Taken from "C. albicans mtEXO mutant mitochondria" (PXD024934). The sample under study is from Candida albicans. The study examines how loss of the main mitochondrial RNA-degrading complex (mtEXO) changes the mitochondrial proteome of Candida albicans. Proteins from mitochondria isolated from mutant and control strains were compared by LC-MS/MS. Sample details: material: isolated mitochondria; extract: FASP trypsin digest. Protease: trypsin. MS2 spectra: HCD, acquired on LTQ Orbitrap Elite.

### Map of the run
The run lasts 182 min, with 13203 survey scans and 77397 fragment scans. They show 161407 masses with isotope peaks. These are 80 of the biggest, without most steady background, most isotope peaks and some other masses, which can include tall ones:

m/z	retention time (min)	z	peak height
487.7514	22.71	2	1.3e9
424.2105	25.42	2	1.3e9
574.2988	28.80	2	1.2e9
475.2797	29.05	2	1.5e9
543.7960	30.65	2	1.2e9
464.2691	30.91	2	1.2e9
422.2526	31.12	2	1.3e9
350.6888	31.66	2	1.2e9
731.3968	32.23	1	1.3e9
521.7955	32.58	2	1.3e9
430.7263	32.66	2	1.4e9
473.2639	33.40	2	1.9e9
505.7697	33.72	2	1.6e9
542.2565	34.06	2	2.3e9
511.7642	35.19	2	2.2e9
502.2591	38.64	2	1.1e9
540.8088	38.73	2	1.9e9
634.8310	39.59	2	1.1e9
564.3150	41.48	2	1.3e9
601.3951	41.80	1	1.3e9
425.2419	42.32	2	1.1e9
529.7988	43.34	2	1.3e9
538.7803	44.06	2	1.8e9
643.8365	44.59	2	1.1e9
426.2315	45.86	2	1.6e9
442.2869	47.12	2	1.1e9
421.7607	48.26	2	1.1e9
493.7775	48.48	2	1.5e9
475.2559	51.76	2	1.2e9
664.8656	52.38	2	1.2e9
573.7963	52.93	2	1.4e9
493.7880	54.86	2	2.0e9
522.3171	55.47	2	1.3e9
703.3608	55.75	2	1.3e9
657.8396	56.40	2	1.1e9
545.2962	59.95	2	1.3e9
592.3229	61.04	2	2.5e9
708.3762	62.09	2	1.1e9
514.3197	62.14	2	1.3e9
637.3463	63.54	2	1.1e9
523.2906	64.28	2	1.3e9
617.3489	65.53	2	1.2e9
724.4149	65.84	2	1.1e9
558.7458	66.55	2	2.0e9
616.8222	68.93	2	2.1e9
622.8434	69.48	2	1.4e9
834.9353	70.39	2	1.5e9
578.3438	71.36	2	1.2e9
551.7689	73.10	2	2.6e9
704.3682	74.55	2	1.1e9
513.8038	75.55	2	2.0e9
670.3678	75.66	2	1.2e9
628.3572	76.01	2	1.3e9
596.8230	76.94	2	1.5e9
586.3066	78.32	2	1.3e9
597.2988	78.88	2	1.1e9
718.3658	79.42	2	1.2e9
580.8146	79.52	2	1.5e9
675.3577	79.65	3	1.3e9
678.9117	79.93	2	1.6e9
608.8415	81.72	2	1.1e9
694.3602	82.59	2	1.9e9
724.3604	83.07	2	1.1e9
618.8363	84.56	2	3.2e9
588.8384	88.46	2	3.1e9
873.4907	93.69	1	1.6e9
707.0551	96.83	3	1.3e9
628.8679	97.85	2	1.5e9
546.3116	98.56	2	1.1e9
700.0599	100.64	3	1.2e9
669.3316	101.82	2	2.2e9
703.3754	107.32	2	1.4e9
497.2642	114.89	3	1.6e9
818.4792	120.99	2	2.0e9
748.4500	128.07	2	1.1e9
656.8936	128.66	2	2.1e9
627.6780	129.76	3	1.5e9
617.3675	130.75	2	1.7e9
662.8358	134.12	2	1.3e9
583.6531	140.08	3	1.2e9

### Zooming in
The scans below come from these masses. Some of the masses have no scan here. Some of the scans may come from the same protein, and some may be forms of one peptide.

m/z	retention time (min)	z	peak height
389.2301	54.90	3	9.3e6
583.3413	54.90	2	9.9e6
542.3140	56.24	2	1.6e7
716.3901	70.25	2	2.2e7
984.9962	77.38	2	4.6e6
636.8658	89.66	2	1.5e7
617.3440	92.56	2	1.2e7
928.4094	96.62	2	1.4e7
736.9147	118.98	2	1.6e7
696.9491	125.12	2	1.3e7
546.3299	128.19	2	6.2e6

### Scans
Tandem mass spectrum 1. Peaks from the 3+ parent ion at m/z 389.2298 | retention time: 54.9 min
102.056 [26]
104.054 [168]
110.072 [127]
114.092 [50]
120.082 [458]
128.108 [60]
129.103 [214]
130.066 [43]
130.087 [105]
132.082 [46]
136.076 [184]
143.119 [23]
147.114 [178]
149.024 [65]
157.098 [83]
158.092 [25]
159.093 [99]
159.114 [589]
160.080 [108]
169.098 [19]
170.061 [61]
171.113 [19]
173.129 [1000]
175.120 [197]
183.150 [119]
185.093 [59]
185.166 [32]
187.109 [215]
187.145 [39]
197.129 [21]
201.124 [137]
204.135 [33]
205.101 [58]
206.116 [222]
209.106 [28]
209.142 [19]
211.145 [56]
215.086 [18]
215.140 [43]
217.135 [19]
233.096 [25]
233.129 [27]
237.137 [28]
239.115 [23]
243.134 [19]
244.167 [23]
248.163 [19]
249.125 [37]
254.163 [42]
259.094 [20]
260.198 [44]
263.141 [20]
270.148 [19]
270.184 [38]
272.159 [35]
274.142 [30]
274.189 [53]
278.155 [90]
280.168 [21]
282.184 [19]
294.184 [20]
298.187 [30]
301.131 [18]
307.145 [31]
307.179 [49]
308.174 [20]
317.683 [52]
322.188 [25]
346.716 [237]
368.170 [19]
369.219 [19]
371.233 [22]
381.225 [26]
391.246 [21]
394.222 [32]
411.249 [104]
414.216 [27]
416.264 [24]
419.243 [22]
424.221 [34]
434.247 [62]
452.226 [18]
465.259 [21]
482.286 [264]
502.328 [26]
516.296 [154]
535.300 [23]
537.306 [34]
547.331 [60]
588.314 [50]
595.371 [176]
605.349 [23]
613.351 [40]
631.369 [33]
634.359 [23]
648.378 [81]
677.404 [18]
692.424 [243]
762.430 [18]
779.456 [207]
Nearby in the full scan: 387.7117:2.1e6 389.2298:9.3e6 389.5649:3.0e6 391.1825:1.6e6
Peak labels: y1 +R (175.12); y2 +V (274.19); y3 +H (411.25); y4 +A (482.29); y5 +L (595.37); y5++ (298.19); y6 +P (692.42); y6++ (346.72); y7 +S (779.46); b2 +SL (201.12); y1-NH3 (158.09); y3-NH3 (394.22); y4-NH3 (465.26); y7-NH3 (762.43); y7-H2O++ (381.23); b3-H2O (270.15); b4-H2O (369.22); a2 (173.13); int SVS (274.14); int PLA (282.18); int AHV (308.17); int LAH (322.19); int PLAH (419.24); immonium H (110.07)
Plausible peptides:
* SLSVSPLAHVR (99%)

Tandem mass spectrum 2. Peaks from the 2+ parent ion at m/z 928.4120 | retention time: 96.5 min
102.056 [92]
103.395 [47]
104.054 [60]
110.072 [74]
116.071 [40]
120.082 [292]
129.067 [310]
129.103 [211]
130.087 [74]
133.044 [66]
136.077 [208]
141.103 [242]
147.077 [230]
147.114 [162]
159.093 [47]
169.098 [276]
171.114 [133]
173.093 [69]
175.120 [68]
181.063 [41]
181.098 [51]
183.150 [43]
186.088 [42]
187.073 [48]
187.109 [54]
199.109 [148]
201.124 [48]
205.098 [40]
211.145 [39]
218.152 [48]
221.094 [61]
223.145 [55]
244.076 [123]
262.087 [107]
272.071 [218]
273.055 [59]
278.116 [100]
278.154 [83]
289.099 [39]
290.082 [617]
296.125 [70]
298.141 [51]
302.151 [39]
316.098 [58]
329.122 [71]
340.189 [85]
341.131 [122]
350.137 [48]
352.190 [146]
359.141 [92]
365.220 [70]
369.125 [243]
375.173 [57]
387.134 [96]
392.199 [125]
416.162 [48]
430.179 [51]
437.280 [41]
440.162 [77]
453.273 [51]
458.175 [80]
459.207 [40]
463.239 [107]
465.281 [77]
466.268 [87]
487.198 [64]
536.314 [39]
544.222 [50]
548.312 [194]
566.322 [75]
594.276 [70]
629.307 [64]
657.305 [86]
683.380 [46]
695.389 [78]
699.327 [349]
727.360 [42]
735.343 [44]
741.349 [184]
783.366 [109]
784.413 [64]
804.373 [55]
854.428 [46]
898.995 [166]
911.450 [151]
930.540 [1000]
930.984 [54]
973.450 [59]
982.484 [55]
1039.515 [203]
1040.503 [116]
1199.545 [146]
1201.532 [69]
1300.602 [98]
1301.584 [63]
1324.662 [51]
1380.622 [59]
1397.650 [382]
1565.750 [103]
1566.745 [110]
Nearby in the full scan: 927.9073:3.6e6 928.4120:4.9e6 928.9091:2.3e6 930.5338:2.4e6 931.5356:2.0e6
Peak labels: y1 +K (147.11); y2 +M (278.15); y3 +N (392.20); y4 +A (463.24); y5 +M (594.28); y6 +F (741.35); y7 +I (854.43); y8 +G (911.45); y9 +A (982.48); y10 +G (1039.52); y11 +C(cam) (1199.55); y12 +T (1300.60); y13 +P (1397.65); y13++ (699.33); y15 +PA (1565.75); y15++ (783.37); b2 +EC(cam) (290.08); b3 +P (387.13); b4 +A (458.18); y1-H2O (129.10); y1-NH3 (130.09); y3-NH3 (375.17); y13-NH3 (1380.62); b2-H2O (272.07); b3-H2O (369.13); b4-H2O (440.16); a1 (102.06); a2 (262.09); a3 (359.14); a4 (430.18); int GA (129.07); int PA-CO (141.10); int PA (169.10); int GI (171.11); int PT-H2O (181.10); int AN (186.09); int PT (199.11); int C(cam)GA (289.10); int PTC(cam)G (416.16); int PTC(cam)GA (487.20); int PTC(cam)GAG (544.22); immonium M (104.05); immonium F (120.08); immonium C(cam) (133.04); y15 isotope (1566.75)
Plausible peptides:
* EC(cam)PAPTC(cam)GAGIFMANMK via the M+1 peak (99%)

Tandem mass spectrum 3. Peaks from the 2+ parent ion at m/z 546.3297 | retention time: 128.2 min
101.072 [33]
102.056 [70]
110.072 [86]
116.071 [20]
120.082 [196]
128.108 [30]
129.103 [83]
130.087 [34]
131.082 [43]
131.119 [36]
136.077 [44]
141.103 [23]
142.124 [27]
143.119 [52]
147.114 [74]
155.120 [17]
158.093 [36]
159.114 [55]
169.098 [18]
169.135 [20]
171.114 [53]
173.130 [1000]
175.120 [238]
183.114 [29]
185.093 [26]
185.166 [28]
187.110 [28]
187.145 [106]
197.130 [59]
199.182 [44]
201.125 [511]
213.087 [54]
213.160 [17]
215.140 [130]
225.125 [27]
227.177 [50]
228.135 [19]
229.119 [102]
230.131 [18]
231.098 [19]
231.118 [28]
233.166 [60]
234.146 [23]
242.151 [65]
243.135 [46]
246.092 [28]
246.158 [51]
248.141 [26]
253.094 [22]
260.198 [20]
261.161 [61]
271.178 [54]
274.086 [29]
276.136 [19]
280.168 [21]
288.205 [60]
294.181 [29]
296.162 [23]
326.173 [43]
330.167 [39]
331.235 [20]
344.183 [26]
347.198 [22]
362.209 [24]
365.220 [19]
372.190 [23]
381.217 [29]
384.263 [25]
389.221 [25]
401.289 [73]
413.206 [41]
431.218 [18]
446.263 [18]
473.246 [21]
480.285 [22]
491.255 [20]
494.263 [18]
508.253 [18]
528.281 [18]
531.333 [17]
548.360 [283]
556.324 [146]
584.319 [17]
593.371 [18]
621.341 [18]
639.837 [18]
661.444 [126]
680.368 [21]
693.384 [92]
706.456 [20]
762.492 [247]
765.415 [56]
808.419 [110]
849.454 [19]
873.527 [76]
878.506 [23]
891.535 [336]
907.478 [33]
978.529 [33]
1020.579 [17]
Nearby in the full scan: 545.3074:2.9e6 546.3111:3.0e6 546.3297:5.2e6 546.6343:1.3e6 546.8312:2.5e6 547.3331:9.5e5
Peak labels: y1 +R (175.12); y2 +I (288.21); y3 +L (401.29); y4 +F (548.36); y5 +I (661.44); y6 +T (762.49); y7 +E (891.54); b2 +SL (201.13); b3 +E (330.17); b4 +T (431.22); y1-NH3 (158.09); y2-NH3 (271.18); y3-NH3 (384.26); y4-NH3 (531.33); y7-H2O (873.53); b2-H2O (183.11); b4-H2O (413.21); a2 (173.13); int TI-CO (187.15); int TI-H2O (197.13); int LI-CO (199.18); int ET-H2O (213.09); int TI (215.14); int LE-H2O (225.13); int LI (227.18); int ET (231.10); int IF-CO (233.17); int LE (243.14); int IF (261.16); int LET-H2O (326.17); int LET (344.18); int TIF (362.21); int ETIF (491.26); immonium E (102.06); immonium F (120.08)
Plausible peptides:
* SLETIFLIR (99%)

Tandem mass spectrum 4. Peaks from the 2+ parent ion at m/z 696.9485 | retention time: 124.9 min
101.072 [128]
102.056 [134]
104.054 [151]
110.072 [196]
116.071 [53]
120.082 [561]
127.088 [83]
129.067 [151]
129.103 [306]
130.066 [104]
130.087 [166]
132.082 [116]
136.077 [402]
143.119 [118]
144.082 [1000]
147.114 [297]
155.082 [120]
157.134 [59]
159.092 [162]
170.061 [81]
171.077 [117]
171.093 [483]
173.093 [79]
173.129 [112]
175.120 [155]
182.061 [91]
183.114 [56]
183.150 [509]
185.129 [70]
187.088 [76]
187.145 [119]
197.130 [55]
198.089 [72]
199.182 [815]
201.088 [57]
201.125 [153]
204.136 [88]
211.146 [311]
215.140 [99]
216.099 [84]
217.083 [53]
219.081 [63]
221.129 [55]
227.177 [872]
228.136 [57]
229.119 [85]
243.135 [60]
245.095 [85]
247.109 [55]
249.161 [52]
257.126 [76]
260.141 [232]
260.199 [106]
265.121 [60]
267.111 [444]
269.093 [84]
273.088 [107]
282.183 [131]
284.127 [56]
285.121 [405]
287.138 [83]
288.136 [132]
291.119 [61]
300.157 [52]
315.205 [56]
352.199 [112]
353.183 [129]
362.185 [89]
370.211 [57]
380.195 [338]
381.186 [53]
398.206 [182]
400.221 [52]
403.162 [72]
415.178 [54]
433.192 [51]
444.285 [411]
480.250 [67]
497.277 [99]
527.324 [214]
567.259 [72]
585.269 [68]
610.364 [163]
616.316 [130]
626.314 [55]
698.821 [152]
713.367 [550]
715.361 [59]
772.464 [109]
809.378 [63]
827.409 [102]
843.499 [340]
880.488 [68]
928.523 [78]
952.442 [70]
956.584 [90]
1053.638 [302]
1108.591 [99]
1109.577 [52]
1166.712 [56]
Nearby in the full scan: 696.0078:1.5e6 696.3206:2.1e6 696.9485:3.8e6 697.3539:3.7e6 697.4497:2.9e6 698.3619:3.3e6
Peak labels: y1 +K (147.11); y2 +I (260.20); y4 +PS (444.29); y7 +TNI (772.46); y8 +A (843.50); y9 +I (956.58); y10 +P (1053.64); y10++ (527.32); b2 +II (227.18); y1-H2O (129.10); y1-NH3 (130.09); a2 (199.18); int PIA (282.18); int ATN (287.14); int IATN (400.22); int PIATN (497.28); int PIATNI (610.36)
Plausible peptides:
* IILPIATNIPSIK (99%)

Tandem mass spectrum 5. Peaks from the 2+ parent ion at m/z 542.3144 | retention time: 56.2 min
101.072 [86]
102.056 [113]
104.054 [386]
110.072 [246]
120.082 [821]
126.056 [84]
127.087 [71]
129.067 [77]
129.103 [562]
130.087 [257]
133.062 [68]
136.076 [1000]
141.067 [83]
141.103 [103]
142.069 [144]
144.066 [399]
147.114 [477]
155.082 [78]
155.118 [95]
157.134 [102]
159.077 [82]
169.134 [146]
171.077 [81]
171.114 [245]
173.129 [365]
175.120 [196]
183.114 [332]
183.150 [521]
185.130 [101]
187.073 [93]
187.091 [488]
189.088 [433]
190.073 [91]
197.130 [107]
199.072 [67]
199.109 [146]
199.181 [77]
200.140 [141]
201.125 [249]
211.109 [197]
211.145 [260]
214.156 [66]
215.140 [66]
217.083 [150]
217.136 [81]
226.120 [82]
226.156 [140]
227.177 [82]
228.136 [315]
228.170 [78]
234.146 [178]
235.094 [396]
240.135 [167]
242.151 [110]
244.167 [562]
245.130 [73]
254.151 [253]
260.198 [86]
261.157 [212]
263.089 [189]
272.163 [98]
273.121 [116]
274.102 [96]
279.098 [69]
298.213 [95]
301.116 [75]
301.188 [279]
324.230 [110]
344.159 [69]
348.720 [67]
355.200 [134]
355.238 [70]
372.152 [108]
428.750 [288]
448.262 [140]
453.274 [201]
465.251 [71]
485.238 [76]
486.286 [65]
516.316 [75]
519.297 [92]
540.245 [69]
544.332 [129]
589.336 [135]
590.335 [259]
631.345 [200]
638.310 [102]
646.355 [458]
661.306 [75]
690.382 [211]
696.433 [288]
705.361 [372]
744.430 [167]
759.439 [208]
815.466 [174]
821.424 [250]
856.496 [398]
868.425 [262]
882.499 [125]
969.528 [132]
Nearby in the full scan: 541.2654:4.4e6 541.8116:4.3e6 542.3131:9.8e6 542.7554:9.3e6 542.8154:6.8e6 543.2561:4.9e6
Peak labels: y1 +K (147.11); y2 +N (261.16); y5 +NTL (589.34); y6 +G (646.36); y7 +L (759.44); y8 +P (856.50); y8++ (428.75); b2 +IN (228.14); y1-H2O (129.10); y1-NH3 (130.09); b2-NH3 (211.11); a2 (200.14)
Plausible peptides:
* INPLGNTLNK (99%)
Probably mixed in: DTYDAAFGPK (2+, m/z 542.75): b2 (217.08); y2 (244.17); y3 (301.19); y5 (519.30); y6 (590.34); y7 (705.36); y8 (868.43)

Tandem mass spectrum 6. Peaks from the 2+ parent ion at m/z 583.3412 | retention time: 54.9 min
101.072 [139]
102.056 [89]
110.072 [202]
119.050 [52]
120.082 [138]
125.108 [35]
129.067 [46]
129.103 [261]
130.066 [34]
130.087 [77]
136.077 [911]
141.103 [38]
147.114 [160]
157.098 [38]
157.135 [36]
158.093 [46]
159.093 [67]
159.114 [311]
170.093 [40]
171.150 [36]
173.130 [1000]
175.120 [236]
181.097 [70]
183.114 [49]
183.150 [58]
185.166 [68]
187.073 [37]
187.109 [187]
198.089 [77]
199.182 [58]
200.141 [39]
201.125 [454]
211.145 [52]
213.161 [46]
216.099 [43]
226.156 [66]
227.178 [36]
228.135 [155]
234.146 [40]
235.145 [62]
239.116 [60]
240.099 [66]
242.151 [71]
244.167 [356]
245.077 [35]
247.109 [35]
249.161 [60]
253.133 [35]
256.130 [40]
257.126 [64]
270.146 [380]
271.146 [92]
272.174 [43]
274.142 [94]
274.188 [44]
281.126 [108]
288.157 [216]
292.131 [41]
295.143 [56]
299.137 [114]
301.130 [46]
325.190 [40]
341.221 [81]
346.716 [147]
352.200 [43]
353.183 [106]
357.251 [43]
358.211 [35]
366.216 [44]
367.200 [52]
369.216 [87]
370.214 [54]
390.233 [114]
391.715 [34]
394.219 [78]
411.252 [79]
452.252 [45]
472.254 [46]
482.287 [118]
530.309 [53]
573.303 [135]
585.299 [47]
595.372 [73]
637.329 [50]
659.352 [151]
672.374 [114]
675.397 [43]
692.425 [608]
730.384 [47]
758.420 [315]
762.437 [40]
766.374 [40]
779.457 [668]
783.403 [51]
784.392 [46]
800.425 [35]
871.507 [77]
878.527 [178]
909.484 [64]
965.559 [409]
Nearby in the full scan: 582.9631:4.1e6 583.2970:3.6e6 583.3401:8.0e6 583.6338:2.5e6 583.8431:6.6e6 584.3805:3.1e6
Same neutral mass as scan 1, in a different charge state and at about the same time. The peaks in common include that scan's y1, y2, y3, y4, y5, y6, y6++ and y7.
Peak labels: y1 +R (175.12); y2 +V (274.19); y3 +H (411.25); y4 +A (482.29); y5 +L (595.37); y6 +P (692.43); y6++ (346.72); y7 +S (779.46); y7++ (390.23); y8 +V (878.53); y9 +S (965.56); b2 +SL (201.13); b3 +S (288.16); y1-NH3 (158.09); y3-NH3 (394.22); y6-NH3 (675.40); y7-NH3 (762.44); b2-H2O (183.11); b3-H2O (270.15); b4-H2O (369.22); a2 (173.13); int SV-CO (159.11); int PL-CO (183.15); int SV (187.11); int PL (211.15); int SVS-H2O (256.13); int SVS (274.14); immonium H (110.07)
Plausible peptides:
* SLSVSPLAHVR (99%)
Probably mixed in: QQIVADEYQVTNNPK (3+, m/z 582.97): y1 (147.11); y2 (244.17); b2 (257.13); y3 (358.21); b3 (370.21); y4 (472.25); y5 (573.30); y6 (672.37); b7 (784.39)

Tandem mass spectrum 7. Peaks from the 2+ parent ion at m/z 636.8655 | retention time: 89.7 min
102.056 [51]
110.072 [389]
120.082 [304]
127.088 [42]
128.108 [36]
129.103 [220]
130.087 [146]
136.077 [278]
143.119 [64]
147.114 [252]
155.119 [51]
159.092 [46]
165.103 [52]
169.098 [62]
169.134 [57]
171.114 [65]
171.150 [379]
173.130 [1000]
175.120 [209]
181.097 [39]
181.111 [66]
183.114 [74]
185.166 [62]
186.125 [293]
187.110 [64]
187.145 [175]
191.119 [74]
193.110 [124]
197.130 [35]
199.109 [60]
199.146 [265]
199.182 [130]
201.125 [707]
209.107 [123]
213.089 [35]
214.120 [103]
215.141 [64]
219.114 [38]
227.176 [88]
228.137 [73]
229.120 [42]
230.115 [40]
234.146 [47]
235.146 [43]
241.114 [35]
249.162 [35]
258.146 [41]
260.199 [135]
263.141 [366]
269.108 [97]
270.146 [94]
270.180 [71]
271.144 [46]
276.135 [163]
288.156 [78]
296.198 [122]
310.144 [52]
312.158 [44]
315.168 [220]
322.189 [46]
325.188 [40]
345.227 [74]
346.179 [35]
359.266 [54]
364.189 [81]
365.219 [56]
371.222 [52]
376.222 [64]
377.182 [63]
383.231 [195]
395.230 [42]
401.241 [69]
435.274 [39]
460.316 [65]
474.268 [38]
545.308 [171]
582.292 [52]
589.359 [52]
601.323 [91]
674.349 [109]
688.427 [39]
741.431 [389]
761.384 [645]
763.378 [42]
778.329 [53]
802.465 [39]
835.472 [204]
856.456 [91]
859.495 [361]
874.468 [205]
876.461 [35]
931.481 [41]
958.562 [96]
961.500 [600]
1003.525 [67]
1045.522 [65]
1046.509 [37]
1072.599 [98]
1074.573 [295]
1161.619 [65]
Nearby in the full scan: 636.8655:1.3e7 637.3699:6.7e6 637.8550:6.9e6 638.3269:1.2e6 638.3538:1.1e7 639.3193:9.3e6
Peak labels: y1 +K (147.11); y2 +L (260.20); y3 +V (359.27); y4 +T (460.32); y5 +E (589.36); y6 +V (688.43); y7 +N (802.47); y8 +G (859.50); y9 +V (958.56); y10 +N (1072.60); b2 +SL (201.13); b3 +N (315.17); y1-H2O (129.10); y1-NH3 (130.09); b2-H2O (183.11); a2 (173.13); int NVG (271.14); immonium E (102.06)
Plausible peptides:
* SLNVGNVETVLK (99%)
Probably mixed in: LSISISEAEVAR (2+, m/z 637.85): y1 (175.12); y3 (345.23); b4 (401.24); y4 (474.27); y5 (545.31); y6 (674.35); y7 (761.38); y8 (874.47); y9 (961.50); y11 (1161.62)

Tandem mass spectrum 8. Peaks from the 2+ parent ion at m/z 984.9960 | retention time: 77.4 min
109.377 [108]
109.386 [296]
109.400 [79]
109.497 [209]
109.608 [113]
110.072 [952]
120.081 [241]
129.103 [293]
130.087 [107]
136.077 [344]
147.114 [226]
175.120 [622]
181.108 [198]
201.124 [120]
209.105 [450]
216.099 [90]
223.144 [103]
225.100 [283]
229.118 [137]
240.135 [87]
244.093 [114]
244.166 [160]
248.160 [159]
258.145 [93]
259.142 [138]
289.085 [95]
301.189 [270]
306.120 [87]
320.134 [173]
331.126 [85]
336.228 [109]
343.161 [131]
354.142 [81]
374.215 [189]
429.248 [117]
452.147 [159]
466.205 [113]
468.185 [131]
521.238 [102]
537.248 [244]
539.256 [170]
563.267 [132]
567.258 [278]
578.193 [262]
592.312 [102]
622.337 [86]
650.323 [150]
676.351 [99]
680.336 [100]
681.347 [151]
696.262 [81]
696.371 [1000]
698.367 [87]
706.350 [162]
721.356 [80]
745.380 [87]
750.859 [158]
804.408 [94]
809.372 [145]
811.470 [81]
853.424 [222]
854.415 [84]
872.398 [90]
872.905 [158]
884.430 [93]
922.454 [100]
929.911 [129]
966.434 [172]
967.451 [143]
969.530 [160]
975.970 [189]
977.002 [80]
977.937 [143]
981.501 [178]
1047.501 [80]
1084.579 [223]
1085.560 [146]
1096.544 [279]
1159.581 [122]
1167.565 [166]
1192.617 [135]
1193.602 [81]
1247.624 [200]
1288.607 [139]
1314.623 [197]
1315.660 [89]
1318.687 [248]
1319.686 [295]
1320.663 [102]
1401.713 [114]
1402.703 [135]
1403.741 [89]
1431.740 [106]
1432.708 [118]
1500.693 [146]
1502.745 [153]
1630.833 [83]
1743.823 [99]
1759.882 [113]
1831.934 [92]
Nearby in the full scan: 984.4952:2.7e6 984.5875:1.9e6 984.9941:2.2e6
Peak labels: y1 +K (147.11); y2 +T (248.16); y5 +DEA (563.27); y6 +I (676.35); y7 +Q (804.41); y10 +LNQ (1159.58); y12 +LE (1401.71); b2 +HS (225.10); b3 +E (354.14); b4 +N (468.19); b5 +V (567.26); b6 +L (680.34); b7 +E (809.37); b8 +L (922.45); y1-H2O (129.10); y1-NH3 (130.09); y3-H2O (301.19); b13-H2O (1502.75); a5 (539.26); p-NH3++ (975.97); int SEN (331.13); int ENV (343.16); immonium H (110.07)
Plausible peptides:
* HSENVLELNQQIDEATK via the M+1 peak (98%)

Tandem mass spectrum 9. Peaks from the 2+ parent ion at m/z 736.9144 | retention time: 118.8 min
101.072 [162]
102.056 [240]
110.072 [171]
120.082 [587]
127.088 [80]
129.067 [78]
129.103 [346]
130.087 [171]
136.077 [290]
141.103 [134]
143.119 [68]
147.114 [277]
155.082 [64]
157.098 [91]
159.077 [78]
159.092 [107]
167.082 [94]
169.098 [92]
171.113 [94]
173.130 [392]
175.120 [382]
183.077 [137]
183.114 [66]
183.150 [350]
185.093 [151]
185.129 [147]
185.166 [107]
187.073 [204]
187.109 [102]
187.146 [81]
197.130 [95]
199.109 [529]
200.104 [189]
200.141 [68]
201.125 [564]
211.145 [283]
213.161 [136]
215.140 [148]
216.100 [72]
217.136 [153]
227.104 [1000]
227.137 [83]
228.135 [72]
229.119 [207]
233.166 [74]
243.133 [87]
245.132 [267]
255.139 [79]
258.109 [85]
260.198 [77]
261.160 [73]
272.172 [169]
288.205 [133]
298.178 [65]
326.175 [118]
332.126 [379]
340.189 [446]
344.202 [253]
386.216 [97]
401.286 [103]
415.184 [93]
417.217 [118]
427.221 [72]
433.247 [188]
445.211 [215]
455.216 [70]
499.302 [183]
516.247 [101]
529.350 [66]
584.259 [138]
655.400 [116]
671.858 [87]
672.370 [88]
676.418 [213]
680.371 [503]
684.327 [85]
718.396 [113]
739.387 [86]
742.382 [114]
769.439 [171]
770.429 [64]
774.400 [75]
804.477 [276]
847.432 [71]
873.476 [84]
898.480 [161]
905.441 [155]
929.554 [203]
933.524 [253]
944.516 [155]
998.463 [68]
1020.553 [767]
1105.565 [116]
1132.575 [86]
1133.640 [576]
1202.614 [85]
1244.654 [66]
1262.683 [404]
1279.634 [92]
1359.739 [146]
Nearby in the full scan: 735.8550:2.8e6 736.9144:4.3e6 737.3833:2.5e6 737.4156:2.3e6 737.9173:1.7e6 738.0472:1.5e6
Peak labels: y1 +R (175.12); y2 +L (288.21); y3 +I (401.29); y4 +Q (529.35); y5 +F (676.42); y6 +Q (804.48); y7 +E (933.52); y8 +S (1020.55); y9 +L (1133.64); y10 +E (1262.68); y11 +P (1359.74); y11++ (680.37); b2 +IP (211.15); b3 +E (340.19); y11-NH3++ (671.86); a2 (183.15); int PELS (427.22); int PELSEQ (684.33); immonium Q (101.07); immonium E (102.06); immonium F (120.08)
Plausible peptides:
* IPELSEQFQILR (99%)

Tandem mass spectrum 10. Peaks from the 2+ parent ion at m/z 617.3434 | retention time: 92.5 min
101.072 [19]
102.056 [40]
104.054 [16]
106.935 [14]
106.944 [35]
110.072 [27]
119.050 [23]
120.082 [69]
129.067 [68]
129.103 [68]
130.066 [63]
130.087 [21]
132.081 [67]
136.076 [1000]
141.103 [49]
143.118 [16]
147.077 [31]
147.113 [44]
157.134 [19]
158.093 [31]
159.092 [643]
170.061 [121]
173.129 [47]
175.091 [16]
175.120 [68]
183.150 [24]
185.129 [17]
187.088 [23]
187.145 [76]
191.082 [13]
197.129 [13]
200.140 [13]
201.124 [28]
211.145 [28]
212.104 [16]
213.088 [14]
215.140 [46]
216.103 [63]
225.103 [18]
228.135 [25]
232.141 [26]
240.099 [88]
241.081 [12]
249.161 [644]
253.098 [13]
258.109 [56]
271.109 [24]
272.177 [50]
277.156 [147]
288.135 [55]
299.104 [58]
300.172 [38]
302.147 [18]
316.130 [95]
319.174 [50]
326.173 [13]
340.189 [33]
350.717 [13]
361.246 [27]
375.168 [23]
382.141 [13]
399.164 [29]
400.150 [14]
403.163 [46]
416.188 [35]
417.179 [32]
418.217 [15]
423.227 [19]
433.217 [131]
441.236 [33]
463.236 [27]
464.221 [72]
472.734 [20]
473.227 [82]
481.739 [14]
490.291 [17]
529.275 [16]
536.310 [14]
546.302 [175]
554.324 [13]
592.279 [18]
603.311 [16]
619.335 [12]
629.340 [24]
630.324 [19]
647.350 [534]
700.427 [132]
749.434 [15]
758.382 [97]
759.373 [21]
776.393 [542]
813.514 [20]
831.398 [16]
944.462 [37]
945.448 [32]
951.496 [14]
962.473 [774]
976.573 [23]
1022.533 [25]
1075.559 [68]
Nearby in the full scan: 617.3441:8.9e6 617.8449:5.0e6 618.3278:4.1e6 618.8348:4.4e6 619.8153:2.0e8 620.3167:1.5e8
Peak labels: y1 +K (147.11); y3 +TL (361.25); y4 +E (490.29); y6 +PL (700.43); y6++ (350.72); y7 +L (813.51); y8 +Y (976.57); b2 +EQ (258.11); y1-H2O (129.10); y1-NH3 (130.09); b2-H2O (240.10); b2-NH3 (241.08); b3-H2O (403.16); a1 (102.06); immonium Q (101.07); immonium Y (136.08)
Plausible peptides:
* EQYLPLETLK (99%)

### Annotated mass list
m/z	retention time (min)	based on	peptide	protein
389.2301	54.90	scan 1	SLSVSPLAHVR	RPS31
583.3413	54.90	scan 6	SLSVSPLAHVR	RPS31
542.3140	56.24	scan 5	INPLGNTLNK	RPS31
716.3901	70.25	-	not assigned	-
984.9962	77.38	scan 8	HSENVLELNQQIDEATK via the M+1 peak	RPS31
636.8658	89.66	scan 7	SLNVGNVETVLK	RPS31
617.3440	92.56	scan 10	EQYLPLETLK	RPS31
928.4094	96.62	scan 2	EC(cam)PAPTC(cam)GAGIFMANMK via the M+1 peak	RPS31
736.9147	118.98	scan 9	IPELSEQFQILR	RPS31
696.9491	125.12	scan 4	IILPIATNIPSIK	RPS31
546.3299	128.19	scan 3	SLETIFLIR	RPS31

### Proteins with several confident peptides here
- Scans 1, 2, 3, 4, 5, 6, 7, 8, 9 and 10: 9 peptides of 40S ribosomal protein S31 (RPS31, A0A8H6F5X0). These scans cover residues 120-136, 225-241, 257-266, 274-282, 291-300, 477-487, 568-579, 656-668 and 796-807 of its 859 residues.